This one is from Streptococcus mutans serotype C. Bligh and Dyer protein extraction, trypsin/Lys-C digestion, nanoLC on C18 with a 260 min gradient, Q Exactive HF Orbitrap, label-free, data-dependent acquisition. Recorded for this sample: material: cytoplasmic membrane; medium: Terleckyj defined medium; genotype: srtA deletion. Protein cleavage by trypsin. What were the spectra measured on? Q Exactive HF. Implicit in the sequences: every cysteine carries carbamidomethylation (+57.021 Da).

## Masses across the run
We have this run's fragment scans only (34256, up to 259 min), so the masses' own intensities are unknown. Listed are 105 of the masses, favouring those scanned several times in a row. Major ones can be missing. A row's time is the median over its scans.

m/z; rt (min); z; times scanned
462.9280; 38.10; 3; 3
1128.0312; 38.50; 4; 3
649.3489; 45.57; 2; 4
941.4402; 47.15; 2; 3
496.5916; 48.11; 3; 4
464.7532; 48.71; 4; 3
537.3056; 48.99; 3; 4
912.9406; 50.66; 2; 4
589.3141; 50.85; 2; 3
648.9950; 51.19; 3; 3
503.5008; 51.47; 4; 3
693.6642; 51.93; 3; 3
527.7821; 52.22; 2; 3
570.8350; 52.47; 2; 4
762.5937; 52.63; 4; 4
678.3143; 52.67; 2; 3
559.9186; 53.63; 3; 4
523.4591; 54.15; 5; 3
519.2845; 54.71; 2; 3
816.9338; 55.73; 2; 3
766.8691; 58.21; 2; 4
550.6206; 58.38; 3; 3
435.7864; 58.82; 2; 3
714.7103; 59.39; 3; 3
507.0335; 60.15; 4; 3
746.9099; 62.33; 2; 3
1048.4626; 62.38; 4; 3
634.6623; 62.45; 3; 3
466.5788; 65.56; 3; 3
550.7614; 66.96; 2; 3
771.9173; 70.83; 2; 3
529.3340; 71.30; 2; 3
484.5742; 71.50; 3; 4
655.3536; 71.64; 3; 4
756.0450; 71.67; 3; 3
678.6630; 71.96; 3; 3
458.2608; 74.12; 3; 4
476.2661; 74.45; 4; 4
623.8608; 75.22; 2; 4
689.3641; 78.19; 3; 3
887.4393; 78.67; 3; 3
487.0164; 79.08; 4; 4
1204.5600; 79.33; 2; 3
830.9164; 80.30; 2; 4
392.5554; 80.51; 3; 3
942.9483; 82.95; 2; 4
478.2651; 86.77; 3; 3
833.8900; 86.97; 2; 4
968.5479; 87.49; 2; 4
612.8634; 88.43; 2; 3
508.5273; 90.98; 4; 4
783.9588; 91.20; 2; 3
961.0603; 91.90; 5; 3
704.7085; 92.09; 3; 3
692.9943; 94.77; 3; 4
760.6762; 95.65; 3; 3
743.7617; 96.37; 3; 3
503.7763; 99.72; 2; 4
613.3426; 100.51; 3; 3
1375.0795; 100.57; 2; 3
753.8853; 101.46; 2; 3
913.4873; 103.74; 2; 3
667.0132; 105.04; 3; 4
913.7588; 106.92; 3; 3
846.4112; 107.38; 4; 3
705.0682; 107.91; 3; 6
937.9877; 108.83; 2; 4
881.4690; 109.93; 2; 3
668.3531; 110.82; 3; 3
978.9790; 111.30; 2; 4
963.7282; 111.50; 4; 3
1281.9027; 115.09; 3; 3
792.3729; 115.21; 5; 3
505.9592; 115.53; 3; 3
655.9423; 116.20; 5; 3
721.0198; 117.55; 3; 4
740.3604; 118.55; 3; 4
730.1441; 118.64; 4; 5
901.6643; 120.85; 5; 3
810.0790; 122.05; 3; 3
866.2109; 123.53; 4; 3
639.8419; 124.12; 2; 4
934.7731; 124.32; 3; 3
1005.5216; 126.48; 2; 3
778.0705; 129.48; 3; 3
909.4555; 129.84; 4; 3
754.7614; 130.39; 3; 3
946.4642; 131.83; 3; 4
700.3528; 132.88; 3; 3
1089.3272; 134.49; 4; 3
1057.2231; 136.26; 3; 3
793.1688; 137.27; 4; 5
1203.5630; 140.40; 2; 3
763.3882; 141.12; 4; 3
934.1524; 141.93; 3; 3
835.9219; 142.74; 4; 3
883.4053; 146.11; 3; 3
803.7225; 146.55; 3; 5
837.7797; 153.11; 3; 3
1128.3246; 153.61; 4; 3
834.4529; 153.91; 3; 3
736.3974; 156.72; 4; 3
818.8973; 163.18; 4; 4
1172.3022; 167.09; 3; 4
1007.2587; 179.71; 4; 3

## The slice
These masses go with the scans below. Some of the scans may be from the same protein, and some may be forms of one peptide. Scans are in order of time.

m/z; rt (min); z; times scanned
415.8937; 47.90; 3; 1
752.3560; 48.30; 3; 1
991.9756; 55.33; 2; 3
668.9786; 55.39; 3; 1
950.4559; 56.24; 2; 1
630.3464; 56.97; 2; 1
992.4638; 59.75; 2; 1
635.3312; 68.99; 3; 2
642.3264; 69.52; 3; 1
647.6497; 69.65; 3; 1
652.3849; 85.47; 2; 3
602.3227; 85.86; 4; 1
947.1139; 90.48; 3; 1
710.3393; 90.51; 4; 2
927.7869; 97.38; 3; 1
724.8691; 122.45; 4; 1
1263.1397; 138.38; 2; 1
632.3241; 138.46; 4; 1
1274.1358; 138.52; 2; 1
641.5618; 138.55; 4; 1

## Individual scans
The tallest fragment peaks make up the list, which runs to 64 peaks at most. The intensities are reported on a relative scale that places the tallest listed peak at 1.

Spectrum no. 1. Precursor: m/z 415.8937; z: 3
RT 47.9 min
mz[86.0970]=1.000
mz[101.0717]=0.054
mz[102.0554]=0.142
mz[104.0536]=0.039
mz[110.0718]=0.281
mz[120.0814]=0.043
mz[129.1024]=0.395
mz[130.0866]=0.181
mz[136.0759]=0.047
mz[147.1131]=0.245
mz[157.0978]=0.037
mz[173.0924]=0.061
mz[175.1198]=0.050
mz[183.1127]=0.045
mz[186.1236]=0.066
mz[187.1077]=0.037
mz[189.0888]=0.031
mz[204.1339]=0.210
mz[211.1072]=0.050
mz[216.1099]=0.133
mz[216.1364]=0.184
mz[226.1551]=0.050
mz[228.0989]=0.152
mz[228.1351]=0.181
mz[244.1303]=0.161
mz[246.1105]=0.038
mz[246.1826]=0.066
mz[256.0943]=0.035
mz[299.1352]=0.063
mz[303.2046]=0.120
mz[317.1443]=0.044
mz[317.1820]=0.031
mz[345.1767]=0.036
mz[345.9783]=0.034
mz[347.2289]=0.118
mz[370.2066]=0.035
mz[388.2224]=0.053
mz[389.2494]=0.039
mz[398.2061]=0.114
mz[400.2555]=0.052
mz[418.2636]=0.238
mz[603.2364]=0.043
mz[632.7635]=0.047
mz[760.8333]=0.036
Putative peptide: LNVSGDELATVK (prob. 90%)
Annotated peaks:
y1 147.1131
y2 246.1826
y3 347.2289
y4 418.2636
b2 228.1351
y1-H2O 129.1024
y1-NH3 130.0866
y4-H2O 400.2555
b2-NH3 211.1072
int. AT 173.0924
int. VS 187.1077
int. VSG 244.1303
immonium L/I 86.0970
immonium E 102.0554

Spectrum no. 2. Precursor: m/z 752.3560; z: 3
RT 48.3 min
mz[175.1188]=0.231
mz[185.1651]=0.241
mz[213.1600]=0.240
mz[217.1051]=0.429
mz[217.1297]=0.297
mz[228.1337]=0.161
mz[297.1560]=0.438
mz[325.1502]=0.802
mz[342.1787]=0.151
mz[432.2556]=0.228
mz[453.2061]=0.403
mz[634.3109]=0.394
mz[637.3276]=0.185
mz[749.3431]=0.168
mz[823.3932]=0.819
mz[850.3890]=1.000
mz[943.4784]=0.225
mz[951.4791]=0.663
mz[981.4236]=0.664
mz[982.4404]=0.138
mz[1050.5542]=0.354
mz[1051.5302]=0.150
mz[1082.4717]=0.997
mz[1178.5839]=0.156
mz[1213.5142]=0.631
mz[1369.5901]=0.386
Putative peptide: NDKNTLTVGVMTMTDSDKER (prob. 99%)
Annotated peaks:
y1 175.1188
y3 432.2556
y5 634.3109
y6 749.3431
y7 850.3890
y8 981.4236
y9 1082.4717
y10 1213.5142
y12 1369.5901
b9 943.4784

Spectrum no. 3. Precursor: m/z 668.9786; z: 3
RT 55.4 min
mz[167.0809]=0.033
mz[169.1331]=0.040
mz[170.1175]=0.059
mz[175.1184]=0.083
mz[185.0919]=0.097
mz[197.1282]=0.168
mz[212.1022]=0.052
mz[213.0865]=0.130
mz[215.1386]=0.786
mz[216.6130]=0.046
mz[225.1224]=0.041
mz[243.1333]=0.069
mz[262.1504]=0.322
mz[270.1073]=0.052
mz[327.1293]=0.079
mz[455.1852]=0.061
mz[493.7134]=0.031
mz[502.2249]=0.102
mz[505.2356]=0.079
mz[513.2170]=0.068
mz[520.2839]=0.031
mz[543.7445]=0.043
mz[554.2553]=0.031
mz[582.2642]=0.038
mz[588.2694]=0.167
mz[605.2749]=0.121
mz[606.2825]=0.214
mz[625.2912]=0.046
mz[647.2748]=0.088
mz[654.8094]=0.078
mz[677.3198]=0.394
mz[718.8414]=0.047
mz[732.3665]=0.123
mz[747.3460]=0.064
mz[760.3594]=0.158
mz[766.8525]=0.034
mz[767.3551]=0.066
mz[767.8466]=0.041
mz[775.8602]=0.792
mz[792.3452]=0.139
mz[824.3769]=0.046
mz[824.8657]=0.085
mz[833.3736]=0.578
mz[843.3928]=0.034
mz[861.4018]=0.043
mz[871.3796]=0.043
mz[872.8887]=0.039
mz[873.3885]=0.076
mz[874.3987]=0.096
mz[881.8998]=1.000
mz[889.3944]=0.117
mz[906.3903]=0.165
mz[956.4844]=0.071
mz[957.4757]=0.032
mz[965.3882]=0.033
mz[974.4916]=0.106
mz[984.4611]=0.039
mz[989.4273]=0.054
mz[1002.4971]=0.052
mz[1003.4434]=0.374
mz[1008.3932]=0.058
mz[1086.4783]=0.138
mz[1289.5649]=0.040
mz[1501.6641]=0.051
Putative peptide: unidentified

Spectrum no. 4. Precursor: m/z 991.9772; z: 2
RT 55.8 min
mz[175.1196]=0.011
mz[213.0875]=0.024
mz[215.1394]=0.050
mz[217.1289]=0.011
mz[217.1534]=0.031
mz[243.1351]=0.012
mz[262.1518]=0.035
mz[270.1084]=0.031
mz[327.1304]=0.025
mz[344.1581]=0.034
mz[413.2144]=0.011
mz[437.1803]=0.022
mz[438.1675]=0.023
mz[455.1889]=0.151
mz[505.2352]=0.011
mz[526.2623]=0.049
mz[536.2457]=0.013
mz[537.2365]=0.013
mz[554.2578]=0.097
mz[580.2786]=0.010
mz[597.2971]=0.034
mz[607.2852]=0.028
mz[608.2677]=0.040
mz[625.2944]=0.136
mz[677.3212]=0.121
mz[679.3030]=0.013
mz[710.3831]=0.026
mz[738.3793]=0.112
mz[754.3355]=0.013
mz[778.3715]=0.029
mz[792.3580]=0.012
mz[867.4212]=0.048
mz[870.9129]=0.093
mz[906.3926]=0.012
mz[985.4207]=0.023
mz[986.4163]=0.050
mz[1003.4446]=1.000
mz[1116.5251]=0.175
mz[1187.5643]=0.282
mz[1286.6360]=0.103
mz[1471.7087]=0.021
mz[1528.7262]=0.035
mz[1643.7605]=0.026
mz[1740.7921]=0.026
Putative peptide: EIPDGGQVAIPNDATNESR (prob. 99%)
Annotated peaks:
y1 175.1196
y2 262.1518
y4 505.2352
y6 677.3212
y7 792.3580
y8 906.3926
y9 1003.4446
y10 1116.5251
y11 1187.5643
y12 1286.6360
y14 1471.7087
y15 1528.7262
y16 1643.7605
y17 1740.7921
y17^2 870.9129
b2 243.1351
b9 867.4212
y9-H2O 985.4207
y9-NH3 986.4163
b7-H2O 679.3030
b8-H2O 778.3715
a2 215.1394
int. PD 213.0875
int. PDG 270.1084
int. PND 327.1304
int. PDGGQ 455.1889
int. PDGGQV 554.2578

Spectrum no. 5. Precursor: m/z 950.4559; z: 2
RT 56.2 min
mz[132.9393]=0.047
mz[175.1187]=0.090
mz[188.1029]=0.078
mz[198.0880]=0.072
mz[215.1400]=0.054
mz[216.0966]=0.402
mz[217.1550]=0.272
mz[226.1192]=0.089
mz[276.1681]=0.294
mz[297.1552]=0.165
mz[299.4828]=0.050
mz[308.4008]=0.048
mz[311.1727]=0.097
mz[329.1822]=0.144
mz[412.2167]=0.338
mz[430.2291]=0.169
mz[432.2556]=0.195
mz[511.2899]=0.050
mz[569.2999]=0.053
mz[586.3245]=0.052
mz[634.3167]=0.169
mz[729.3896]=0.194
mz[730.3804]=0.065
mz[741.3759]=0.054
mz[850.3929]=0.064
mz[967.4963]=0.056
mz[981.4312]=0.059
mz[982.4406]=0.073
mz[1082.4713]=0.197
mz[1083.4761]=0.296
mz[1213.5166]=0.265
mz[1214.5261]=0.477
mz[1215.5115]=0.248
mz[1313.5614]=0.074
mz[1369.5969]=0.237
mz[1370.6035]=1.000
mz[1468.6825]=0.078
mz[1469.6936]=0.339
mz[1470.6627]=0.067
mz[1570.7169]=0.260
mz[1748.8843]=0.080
Putative peptide: NTLTVGVMTMTDSDKER picked at isotope +2 (prob. 99%)
Annotated peaks:
y1 175.1187
y3 432.2556
y5 634.3167
y7 850.3929
y8 981.4312
y9 1082.4713
y10 1213.5166
y12 1369.5969
y13 1468.6825
b2 216.0966
b3 329.1822
b4 430.2291
b6 586.3245
b2-H2O 198.0880
b3-H2O 311.1727
b4-H2O 412.2167
b5-H2O 511.2899
b6-NH3 569.2999
a2 188.1029
y8+i 982.4406
y9+i 1083.4761
y10+i 1214.5261
y12+i 1370.6035
y13+i 1469.6936

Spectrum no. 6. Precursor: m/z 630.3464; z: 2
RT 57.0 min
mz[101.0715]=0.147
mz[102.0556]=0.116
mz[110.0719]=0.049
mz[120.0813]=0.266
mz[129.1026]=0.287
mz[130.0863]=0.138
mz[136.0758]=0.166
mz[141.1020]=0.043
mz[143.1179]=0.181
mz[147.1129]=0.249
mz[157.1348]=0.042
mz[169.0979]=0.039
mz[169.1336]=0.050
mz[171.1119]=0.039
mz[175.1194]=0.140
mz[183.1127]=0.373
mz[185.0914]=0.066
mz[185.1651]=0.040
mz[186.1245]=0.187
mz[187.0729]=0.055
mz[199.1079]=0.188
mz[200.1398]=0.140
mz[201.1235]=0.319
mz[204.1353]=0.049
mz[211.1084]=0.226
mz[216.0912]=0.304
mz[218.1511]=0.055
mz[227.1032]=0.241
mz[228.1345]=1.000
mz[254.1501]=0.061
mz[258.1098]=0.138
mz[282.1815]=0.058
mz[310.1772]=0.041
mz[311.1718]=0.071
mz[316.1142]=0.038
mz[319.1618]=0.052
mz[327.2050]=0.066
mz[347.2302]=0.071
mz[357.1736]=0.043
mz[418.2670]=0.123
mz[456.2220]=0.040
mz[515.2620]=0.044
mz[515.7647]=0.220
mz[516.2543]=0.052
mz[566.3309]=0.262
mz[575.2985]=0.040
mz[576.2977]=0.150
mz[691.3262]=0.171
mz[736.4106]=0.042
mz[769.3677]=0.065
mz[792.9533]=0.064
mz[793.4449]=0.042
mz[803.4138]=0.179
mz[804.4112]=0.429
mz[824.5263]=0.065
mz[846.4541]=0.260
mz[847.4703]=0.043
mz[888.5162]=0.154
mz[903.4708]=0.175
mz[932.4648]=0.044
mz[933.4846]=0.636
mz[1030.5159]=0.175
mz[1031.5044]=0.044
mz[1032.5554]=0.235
Putative peptide: not identified

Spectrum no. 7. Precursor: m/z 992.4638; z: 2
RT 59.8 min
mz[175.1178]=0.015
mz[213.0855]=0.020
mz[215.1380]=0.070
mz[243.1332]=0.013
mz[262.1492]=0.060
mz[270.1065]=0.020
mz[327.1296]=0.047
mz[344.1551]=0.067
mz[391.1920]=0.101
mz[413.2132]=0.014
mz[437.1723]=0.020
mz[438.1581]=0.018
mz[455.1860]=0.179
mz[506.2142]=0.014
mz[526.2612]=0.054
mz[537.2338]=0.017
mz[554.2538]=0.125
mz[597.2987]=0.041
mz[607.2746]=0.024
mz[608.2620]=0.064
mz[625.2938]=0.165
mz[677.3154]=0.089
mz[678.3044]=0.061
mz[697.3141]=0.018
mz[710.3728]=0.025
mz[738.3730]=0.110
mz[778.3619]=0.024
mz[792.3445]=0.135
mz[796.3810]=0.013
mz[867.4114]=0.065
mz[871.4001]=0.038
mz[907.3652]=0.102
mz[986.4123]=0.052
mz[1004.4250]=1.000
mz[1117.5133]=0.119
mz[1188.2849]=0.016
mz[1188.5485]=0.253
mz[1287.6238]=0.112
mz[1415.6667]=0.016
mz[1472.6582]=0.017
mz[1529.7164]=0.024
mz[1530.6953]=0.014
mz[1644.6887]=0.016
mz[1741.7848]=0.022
Against scan 4, the neutral mass is about 0.97 Da heavier. Recurring here: that scan's b2, b9, y1 and y2. Moved by the same mass: scan 4's y4 to 506.2142, y6 to 678.3044, y8 to 907.3652, y9 to 1004.4250, y10 to 1117.5133.
Putative peptide: EIPDGGQVAIPNDATN(deam)ESR (prob. 65%); EIPDGGQVAIPN(deam)DATNESR (prob. 35%)
Same sequence; the site is what is uncertain.
Annotated peaks, taking the likeliest candidate:
y1 175.1178
y2 262.1492
y3 391.1920
y4 506.2142
y5 607.2746
y6 678.3044
y8 907.3652
y9 1004.4250
y10 1117.5133
y11 1188.5485
y12 1287.6238
y13 1415.6667
y15 1529.7164
y17 1741.7848
y17^2 871.4001
b2 243.1332
b7 697.3141
b8 796.3810
b9 867.4114
y9-H2O 986.4123
b8-H2O 778.3619
a2 215.1380
int. PD 213.0855
int. PDG 270.1065
int. PND 327.1296
int. PDGGQ 455.1860
int. PDGGQV 554.2538

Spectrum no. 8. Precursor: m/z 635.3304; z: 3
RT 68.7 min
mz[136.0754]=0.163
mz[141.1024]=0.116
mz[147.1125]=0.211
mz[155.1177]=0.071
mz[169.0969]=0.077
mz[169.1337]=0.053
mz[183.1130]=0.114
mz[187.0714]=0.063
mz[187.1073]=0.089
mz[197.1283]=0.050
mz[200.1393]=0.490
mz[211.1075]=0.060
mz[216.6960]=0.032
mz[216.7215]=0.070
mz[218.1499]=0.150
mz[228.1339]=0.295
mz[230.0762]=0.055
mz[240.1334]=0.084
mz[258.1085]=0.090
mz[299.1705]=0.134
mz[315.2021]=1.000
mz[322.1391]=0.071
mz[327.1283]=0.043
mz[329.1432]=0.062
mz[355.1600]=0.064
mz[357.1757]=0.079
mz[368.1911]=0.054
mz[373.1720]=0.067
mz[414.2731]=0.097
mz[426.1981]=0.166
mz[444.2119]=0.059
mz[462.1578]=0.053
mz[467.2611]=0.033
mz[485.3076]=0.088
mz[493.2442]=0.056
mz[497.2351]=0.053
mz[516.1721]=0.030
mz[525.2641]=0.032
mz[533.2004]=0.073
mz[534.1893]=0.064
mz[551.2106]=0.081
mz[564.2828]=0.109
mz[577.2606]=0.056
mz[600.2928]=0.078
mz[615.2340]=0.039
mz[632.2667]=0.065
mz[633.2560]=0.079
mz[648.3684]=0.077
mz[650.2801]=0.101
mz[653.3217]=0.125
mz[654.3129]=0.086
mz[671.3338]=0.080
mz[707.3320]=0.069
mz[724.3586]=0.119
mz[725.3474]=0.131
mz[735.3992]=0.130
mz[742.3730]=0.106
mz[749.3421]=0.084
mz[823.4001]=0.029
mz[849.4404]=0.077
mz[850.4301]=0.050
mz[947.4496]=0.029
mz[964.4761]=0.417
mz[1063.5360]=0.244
Putative peptide: NLASVDAAVVNN(deam)SYAVPAK (prob. 65%); NLASVDAAVVN(deam)NSYAVPAK (prob. 35%)
Same sequence; the site is what is uncertain.
Annotated peaks, taking the likeliest candidate:
y1 147.1125
y2 218.1499
y3 315.2021
y4 414.2731
y5 485.3076
y6 648.3684
y7 735.3992
y8 850.4301
y9 964.4761
y10 1063.5360
b2 228.1339
b3 299.1705
b6 600.2928
b7 671.3338
b8 742.3730
y9-NH3 947.4496
b2-NH3 211.1075
b4-H2O 368.1911
b5-H2O 467.2611
b7-H2O 653.3217
b7-NH3 654.3129
b8-H2O 724.3586
b8-NH3 725.3474
a2 200.1393
int. PA-CO 141.1024
int. PA 169.0969
int. VP-CO 169.1337
int. DA 187.0714
int. SV 187.1073
int. VP 197.1283
int. NN(deam) 230.0762
int. DAA 258.1085
int. SYA 322.1391
int. VNN(deam) 329.1432
int. VDAA 357.1757
int. ASVD 373.1720
immonium Y 136.0754

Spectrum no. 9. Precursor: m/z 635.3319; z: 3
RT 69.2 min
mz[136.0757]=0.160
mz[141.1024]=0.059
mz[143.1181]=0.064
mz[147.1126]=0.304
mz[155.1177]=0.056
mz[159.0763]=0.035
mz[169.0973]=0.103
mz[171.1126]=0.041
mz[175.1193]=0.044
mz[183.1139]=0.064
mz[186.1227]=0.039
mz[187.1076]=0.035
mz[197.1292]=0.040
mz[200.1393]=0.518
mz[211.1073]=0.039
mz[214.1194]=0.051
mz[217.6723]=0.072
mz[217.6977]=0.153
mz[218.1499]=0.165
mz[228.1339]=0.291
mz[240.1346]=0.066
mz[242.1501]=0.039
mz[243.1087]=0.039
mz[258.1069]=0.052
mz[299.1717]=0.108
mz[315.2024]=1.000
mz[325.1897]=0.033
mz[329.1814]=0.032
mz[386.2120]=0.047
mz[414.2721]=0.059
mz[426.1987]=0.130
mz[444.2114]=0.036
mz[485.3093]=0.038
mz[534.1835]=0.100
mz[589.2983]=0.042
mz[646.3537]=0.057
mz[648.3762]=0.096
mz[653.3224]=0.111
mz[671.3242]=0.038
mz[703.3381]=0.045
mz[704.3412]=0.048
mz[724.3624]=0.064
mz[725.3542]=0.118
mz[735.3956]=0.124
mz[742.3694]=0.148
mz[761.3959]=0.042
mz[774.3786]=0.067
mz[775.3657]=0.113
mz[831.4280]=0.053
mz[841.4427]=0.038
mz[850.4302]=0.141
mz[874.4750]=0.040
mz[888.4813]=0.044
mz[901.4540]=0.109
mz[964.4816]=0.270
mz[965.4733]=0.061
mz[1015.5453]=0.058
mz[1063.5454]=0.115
Putative peptide: NLASVDAAVVNN(deam)SYAVPAK (prob. 95%)
Annotated peaks:
y1 147.1126
y2 218.1499
y3 315.2024
y4 414.2721
y5 485.3093
y6 648.3762
y7 735.3956
y8 850.4302
y9 964.4816
y10 1063.5454
b2 228.1339
b3 299.1717
b8 742.3694
b9 841.4427
b2-NH3 211.1073
b7-H2O 653.3224
b8-H2O 724.3624
b8-NH3 725.3542
a2 200.1393
int. PA-CO 141.1024
int. AV-CO 143.1181
int. AS 159.0763
int. PA 169.0973
int. AV 171.1126
int. VN-CO 186.1227
int. SV 187.1076
int. VP 197.1292
int. VN 214.1194
int. AAV 242.1501
int. DAA 258.1069
immonium Y 136.0757

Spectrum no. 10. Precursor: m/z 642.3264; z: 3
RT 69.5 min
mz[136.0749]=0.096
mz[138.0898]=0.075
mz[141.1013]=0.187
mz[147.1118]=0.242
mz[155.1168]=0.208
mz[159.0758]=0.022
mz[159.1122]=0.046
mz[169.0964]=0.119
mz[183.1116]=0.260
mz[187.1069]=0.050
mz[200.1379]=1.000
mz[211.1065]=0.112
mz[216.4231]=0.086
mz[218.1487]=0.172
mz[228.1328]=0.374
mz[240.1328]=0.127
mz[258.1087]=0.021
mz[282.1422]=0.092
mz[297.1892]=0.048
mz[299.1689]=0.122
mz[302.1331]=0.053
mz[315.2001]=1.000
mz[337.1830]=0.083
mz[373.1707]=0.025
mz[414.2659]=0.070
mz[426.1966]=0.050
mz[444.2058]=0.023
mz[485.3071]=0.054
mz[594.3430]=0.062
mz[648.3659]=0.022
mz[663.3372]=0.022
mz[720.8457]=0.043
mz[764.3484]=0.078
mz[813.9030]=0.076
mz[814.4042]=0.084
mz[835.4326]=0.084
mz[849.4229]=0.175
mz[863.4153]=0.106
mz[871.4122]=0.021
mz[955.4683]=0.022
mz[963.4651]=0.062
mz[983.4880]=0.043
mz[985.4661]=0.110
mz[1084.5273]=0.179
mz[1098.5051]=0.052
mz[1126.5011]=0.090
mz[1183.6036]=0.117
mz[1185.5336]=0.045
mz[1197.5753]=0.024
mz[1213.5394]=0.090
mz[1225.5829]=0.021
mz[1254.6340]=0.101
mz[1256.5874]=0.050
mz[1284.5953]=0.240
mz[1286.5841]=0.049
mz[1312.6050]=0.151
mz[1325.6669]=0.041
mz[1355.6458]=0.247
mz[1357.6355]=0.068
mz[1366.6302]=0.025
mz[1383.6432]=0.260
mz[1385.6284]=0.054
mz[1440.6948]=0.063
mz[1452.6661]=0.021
Putative peptide: not identified

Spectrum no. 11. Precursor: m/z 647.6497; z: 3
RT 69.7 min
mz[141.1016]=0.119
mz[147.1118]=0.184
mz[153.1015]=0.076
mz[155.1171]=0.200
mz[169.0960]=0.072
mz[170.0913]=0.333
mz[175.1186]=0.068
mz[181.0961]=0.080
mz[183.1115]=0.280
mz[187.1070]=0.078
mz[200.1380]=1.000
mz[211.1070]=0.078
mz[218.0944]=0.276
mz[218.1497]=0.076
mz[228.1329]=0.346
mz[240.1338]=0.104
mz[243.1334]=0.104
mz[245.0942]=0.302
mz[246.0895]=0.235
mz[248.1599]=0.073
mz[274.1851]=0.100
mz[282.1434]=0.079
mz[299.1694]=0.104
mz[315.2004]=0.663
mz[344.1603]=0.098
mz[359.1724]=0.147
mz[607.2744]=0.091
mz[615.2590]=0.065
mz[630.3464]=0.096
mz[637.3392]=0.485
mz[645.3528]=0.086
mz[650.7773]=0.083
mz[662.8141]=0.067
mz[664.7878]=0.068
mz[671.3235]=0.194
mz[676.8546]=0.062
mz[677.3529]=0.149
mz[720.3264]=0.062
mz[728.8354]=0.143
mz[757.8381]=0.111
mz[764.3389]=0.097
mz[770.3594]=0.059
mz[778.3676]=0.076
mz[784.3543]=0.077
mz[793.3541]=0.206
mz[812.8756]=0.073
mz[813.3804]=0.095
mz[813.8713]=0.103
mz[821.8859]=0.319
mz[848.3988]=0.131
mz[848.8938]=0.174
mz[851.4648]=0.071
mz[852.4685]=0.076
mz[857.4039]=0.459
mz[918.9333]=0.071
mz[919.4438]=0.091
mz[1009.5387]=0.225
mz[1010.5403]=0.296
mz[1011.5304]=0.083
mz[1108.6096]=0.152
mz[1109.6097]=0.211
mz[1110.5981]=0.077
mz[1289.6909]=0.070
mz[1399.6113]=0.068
Putative peptide: NLASVDAAVVNNSYAVPAK plus a calcium ion in place of two protons (+37.947 Da), site not determined (prob. 40%)
Annotated peaks:
y1 147.1118
y2 218.1497
y3 315.2004
y14^2 728.8354
y15^2 778.3676
y16^2 821.8859
y17^2 857.4039
b2 228.1329
b3 299.1694
y14-NH3^2 720.3264
y16-H2O^2 812.8756
y16-NH3^2 813.3804
y17-H2O^2 848.3988
y17-NH3^2 848.8938
b2-NH3 211.1070
b3-NH3 282.1434
a2 200.1380

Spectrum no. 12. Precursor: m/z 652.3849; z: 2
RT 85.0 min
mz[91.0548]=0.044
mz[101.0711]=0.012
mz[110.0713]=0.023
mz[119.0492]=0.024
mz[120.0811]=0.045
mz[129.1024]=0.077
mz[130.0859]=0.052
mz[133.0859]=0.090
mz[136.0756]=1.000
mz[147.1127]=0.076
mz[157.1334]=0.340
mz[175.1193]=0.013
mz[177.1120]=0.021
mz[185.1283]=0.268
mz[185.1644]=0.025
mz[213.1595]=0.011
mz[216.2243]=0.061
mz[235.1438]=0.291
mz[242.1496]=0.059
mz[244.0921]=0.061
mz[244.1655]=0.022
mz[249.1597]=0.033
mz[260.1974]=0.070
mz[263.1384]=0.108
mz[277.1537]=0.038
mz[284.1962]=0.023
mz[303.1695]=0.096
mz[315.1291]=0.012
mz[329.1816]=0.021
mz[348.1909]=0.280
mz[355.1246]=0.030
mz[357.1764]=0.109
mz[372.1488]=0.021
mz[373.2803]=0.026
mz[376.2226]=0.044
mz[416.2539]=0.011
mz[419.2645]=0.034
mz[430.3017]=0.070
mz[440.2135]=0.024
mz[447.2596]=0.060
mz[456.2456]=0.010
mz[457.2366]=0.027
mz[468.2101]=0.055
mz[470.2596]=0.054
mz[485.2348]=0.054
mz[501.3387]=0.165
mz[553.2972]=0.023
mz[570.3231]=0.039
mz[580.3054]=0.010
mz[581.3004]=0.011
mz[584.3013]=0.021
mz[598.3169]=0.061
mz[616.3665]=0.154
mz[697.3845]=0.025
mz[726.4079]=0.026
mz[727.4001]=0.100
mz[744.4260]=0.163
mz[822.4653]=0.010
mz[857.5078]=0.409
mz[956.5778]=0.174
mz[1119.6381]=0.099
Putative peptide: ALYVLQDAGLIK (prob. 99%)
Annotated peaks:
y1 147.1127
y2 260.1974
y3 373.2803
y4 430.3017
y5 501.3387
y6 616.3665
y7 744.4260
y8 857.5078
y9 956.5778
y10 1119.6381
b2 185.1283
b3 348.1909
b4 447.2596
y1-H2O 129.1024
y1-NH3 130.0859
y7-H2O 726.4079
y7-NH3 727.4001
a2 157.1334
a4 419.2645
int. VL-CO 185.1644
int. VL 213.1595
int. YV-CO 235.1438
int. LQ 242.1496
int. QD 244.0921
int. LY-CO 249.1597
int. YV 263.1384
int. LY 277.1537
int. GLI 284.1962
int. QDA 315.1291
int. LQD 357.1764
int. QDAG 372.1488
int. LYV 376.2226
int. VLQD 456.2456
immonium Q 101.0711
immonium Y 136.0756

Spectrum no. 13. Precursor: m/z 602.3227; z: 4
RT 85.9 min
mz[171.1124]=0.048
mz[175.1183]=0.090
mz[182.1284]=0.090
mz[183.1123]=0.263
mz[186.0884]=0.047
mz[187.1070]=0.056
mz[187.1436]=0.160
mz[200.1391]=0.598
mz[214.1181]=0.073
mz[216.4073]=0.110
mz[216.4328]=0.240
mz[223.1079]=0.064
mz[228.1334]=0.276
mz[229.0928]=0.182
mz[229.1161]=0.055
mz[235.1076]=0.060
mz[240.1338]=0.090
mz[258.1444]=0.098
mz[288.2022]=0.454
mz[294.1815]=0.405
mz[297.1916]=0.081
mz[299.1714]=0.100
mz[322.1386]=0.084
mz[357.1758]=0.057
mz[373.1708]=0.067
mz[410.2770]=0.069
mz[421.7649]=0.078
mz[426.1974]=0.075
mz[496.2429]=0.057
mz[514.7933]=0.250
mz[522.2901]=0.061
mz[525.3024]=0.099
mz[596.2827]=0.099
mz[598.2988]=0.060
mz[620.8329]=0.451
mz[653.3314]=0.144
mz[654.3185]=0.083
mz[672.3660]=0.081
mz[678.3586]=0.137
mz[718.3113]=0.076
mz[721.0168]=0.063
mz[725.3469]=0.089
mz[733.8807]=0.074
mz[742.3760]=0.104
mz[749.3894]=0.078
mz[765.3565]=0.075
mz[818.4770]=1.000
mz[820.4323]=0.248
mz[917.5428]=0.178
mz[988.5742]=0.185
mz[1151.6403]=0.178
Relative to scan 9, this peptide measures about 502.29 Da heavier. The peaks in common include scan 9's b2, b3 and b8.
Putative peptide: NLASVDAAVVNNSYAVPAKIDFK (prob. 90%)
Annotated peaks:
y2 294.1815
y4 522.2901
y7 818.4770
y8 917.5428
y9 988.5742
y10 1151.6403
y13^2 733.8807
b2 228.1334
b3 299.1714
b8 742.3760
b7-H2O 653.3314
b7-NH3 654.3185
b8-NH3 725.3469
a2 200.1391
int. AV 171.1124
int. SV 187.1070
int. VN 214.1181
int. NN 229.0928
int. ID 229.1161
int. YA 235.1076
int. ASV-H2O 240.1338
int. ASV 258.1444
int. PAK 297.1916
int. SYA 322.1386
int. VDAA 357.1758
int. ASVD 373.1708
int. PAKI 410.2770
int. PAKID 525.3024
int. PAKIDF 672.3660

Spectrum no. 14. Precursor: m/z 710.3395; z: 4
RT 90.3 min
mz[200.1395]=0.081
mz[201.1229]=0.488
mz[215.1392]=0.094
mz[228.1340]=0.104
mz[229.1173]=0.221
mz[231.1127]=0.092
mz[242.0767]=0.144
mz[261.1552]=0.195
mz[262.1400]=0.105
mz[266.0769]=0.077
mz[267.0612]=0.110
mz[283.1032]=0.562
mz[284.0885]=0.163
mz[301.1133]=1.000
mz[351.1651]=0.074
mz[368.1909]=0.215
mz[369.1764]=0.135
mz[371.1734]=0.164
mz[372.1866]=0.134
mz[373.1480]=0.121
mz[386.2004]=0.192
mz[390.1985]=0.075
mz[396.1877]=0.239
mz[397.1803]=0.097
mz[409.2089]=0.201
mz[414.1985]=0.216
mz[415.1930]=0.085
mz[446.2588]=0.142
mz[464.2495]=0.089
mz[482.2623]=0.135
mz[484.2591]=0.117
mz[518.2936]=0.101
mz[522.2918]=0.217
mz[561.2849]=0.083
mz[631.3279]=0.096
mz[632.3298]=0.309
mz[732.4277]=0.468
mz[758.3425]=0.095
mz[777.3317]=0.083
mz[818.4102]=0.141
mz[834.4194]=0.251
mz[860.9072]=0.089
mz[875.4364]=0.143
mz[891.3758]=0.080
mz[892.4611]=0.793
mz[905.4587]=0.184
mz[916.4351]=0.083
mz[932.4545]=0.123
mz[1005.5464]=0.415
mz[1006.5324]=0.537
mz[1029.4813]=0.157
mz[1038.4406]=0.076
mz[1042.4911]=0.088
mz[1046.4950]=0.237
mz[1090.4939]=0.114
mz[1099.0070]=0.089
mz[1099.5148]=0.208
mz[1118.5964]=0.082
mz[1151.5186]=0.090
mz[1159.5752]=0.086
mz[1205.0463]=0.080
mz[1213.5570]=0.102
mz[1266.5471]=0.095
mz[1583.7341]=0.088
Putative peptide: NGEIDINSFQHYNFLNNWNKENK (prob. 99%)
Annotated peaks:
y2 261.1552
y3 390.1985
y4 518.2936
y5 632.3298
y6 818.4102
y7 932.4545
y8 1046.4950
y9 1159.5752
y12 1583.7341
y13^2 860.9072
y17^2 1099.0070
b3 301.1133
b4 414.1985
y3-H2O 372.1866
y8-NH3 1029.4813
y14-NH3^2 916.4351
y17-NH3^2 1090.4939
b3-H2O 283.1032
b3-NH3 284.0885
b4-H2O 396.1877
a4 386.2004
y17^2+i 1099.5148

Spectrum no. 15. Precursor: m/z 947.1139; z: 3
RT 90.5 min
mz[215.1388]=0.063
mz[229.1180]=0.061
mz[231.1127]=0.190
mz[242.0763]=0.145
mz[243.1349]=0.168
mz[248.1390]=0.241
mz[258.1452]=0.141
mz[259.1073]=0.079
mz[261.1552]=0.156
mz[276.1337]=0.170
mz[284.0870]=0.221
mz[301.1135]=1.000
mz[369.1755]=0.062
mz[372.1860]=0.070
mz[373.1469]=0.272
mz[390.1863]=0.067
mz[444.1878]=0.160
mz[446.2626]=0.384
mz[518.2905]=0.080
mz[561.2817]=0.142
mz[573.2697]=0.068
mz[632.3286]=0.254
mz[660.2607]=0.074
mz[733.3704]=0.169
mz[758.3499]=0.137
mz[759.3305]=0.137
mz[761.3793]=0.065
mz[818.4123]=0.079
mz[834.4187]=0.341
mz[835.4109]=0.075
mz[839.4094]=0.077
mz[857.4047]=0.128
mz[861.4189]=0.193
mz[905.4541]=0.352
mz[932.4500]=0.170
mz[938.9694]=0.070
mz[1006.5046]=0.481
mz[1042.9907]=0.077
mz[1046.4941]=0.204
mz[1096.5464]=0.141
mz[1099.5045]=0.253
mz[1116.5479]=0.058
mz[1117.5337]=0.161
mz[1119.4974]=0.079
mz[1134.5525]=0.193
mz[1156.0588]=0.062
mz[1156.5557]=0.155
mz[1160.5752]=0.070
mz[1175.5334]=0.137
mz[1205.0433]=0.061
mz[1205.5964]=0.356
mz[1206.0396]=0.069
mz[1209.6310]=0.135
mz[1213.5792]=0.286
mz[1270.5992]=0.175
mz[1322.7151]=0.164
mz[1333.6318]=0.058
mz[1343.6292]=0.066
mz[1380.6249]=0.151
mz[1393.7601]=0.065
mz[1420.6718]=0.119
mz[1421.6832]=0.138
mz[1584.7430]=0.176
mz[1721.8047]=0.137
Putative peptide: NGEIDINSFQHYNFLN(deam)NWNKENK (prob. 45%); NGEIDINSFQHYN(deam)FLNNWNKENK (prob. 35%)
Same sequence; the site is what is uncertain.
Annotated peaks, taking the likeliest candidate:
y2 261.1552
y4 518.2905
y5 632.3286
y6 818.4123
y7 932.4500
y9 1160.5752
y11 1421.6832
y12 1584.7430
y13 1721.8047
y13^2 861.4189
y17^2 1099.5045
y18^2 1156.0588
y19^2 1213.5792
b3 301.1135
y3-H2O 372.1860
y19-NH3^2 1205.0433
b3-NH3 284.0870
y18^2+i 1156.5557

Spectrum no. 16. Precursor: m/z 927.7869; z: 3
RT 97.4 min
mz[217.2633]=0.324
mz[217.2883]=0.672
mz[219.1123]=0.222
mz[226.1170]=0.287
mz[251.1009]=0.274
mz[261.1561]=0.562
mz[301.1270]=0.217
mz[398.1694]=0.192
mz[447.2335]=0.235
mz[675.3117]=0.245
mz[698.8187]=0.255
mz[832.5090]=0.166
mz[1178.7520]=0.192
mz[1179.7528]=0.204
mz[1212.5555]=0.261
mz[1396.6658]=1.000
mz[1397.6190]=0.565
Putative peptide: ALKN(deam)GEIDINSFQHYNFLNNWNK picked at isotope +1 (prob. 35%); ALKNGEIDIN(deam)SFQHYNFLNNWNK picked at isotope +1 (prob. 5%); ALKNGEIDINSFQHYN(deam)FLNNWNK picked at isotope +1 (prob. 5%)
Annotated peaks, taking the likeliest candidate:
y2 261.1561
y3 447.2335
y5 675.3117
y9 1212.5555

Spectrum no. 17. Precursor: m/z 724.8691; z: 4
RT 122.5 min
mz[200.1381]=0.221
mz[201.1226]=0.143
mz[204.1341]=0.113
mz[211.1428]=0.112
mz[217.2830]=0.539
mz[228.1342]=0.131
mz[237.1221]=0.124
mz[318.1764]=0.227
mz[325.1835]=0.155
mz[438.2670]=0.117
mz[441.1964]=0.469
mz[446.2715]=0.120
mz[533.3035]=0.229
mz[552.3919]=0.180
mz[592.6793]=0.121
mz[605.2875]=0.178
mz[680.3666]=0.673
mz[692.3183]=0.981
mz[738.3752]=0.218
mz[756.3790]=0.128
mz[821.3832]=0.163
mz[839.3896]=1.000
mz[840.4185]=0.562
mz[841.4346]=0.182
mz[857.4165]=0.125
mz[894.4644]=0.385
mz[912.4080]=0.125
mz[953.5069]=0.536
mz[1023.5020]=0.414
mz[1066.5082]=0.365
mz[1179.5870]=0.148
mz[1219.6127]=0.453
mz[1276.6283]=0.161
Putative peptide: ENKGDLVTVAETYISPINLFSGTENGK (prob. 90%)
Annotated peaks:
y2 204.1341
y3 318.1764
y6 605.2875
y7 692.3183
y8 839.3896
y10 1066.5082
y11 1179.5870
y12 1276.6283
b7 756.3790
y8-H2O 821.3832
b7-H2O 738.3752
b8-NH3 840.4185
int. IN-CO 200.1381
int. VT 201.1226
int. PI 211.1428
int. IN 228.1342
int. PIN 325.1835
int. PINL 438.2670

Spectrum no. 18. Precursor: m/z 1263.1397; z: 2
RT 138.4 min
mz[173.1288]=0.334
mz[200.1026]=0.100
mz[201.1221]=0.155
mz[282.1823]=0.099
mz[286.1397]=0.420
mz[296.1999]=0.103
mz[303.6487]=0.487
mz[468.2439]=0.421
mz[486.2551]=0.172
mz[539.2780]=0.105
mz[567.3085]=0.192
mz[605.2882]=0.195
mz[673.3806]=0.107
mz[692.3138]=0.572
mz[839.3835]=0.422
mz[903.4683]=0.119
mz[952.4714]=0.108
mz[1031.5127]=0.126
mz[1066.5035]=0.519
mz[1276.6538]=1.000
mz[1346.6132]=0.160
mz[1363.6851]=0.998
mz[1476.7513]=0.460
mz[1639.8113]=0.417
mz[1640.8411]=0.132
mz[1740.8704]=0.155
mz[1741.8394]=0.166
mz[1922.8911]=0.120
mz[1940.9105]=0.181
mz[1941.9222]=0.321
Compared with scan 17, the neutral mass is about 371.18 Da lighter. The peaks in common include that scan's y6, y7, y8, y10 and y12.
Putative peptide: GDLVTVAETYISPINLFSGTENGK (prob. 99%)
Annotated peaks:
y6 605.2882
y7 692.3138
y8 839.3835
y9 952.4714
y10 1066.5035
y12 1276.6538
y13 1363.6851
y14 1476.7513
y15 1639.8113
y16 1740.8704
b3 286.1397
b5 486.2551
b5-H2O 468.2439
b6-H2O 567.3085
b10-H2O 1031.5127
int. VT-CO 173.1288
int. VT 201.1221

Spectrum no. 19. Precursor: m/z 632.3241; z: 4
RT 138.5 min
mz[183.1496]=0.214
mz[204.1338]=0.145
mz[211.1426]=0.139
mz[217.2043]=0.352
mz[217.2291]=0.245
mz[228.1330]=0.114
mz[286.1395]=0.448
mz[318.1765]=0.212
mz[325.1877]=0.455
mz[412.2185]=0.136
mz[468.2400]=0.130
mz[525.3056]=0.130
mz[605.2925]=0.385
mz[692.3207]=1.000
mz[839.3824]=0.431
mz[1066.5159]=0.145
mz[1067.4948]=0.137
Putative peptide: GDLVTVAETYISPINLFSGTENGK picked at isotope +1 (prob. 85%); GDLVTVAETYISPIN(deam)LFSGTENGK (prob. 5%)
The extra dalton could be deamidation or an isotope peak.
Annotated peaks, taking the likeliest candidate:
y2 204.1338
y3 318.1765
y6 605.2925
y7 692.3207
y8 839.3824
y10 1066.5159
b3 286.1395
b5-H2O 468.2400
int. PI-CO 183.1496
int. PI 211.1426
int. IN 228.1330
int. PIN 325.1877
int. SPIN 412.2185

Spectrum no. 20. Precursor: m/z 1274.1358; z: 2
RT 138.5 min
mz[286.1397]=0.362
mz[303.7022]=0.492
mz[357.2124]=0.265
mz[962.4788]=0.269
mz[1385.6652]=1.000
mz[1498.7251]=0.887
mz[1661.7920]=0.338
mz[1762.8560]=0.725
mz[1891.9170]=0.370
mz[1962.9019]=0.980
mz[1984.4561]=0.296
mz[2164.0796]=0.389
Putative peptide: GDLVTVAETYISPINLFSGTENGK with a sodium ion in place of a proton (+21.982 Da); the site is not settled (prob. 40%)
Annotated peaks:
y13 1385.6652
y14 1498.7251
y15 1661.7920
y16 1762.8560
y17 1891.9170
b3 286.1397

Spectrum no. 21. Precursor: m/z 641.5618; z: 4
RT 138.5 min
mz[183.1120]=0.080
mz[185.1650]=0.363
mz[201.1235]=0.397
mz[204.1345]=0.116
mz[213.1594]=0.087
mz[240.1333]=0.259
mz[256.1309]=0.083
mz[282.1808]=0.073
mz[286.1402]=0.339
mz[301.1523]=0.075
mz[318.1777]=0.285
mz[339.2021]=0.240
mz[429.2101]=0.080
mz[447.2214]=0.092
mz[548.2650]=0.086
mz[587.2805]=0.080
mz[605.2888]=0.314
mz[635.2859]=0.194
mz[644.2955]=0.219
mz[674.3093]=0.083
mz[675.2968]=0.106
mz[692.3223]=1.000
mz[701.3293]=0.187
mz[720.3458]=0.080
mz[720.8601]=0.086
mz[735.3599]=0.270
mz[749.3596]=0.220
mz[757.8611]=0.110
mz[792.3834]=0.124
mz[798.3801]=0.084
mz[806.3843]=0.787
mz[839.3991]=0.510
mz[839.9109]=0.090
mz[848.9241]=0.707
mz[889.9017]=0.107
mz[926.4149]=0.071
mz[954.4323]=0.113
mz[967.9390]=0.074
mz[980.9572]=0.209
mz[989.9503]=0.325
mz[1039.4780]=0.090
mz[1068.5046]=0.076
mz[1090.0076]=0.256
Putative peptide: unassigned

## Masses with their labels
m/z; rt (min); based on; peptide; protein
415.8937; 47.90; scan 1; LNVSGDELATVK; Lipoprotein (A0AAX1K2N1)
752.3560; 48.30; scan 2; NDKNTLTVGVMTMTDSDKER; Lipoprotein (A0AAX1K2N1)
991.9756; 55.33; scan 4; EIPDGGQVAIPNDATNESR; Lipoprotein (A0AAX1K2N1)
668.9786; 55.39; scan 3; unknown; -
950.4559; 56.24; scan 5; NTLTVGVMTMTDSDKER picked at isotope +2; Lipoprotein (A0AAX1K2N1)
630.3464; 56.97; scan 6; unknown; -
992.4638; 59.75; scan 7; EIPDGGQVAIPNDATN(deam)ESR (site uncertain); Lipoprotein (A0AAX1K2N1)
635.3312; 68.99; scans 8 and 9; NLASVDAAVVNN(deam)SYAVPAK; Lipoprotein (A0AAX1K2N1)
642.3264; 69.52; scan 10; unknown; -
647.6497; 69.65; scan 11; NLASVDAAVVNNSYAVPAK with a calcium ion in place of two protons (+37.947 Da) (unlocalised) (only a guess); Lipoprotein (A0AAX1K2N1), if the peptide is right
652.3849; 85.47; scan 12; ALYVLQDAGLIK; Lipoprotein (A0AAX1K2N1)
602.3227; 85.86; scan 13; NLASVDAAVVNNSYAVPAKIDFK; Lipoprotein (A0AAX1K2N1)
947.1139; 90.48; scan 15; NGEIDINSFQHYNFLN(deam)NWNKENK (site uncertain); Lipoprotein (A0AAX1K2N1)
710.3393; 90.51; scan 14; NGEIDINSFQHYNFLNNWNKENK; Lipoprotein (A0AAX1K2N1)
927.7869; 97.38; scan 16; ALKN(deam)GEIDINSFQHYNFLNNWNK picked at isotope +1 (only a guess); Lipoprotein (A0AAX1K2N1), if the peptide is right
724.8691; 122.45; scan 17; ENKGDLVTVAETYISPINLFSGTENGK; Lipoprotein (A0AAX1K2N1)
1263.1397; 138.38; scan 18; GDLVTVAETYISPINLFSGTENGK; Lipoprotein (A0AAX1K2N1)
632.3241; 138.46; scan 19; GDLVTVAETYISPINLFSGTENGK picked at isotope +1; Lipoprotein (A0AAX1K2N1)
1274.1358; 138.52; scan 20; GDLVTVAETYISPINLFSGTENGK with a sodium ion in place of a proton (+21.982 Da); the site is not settled (only a guess); Lipoprotein (A0AAX1K2N1), if the peptide is right
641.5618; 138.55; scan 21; unknown; -

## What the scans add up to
- Scans 1, 2, 4, 5, 7, 8, 9, 12, 13, 14, 15, 17, 18 and 19: 10 peptides of Lipoprotein (IGS65_008920, A0AAX1K2N1). These scans cover residues 27-46, 78-124, 132-174 and 196-218 of its 280 residues. Scans 11, 16 and 20 may belong here too.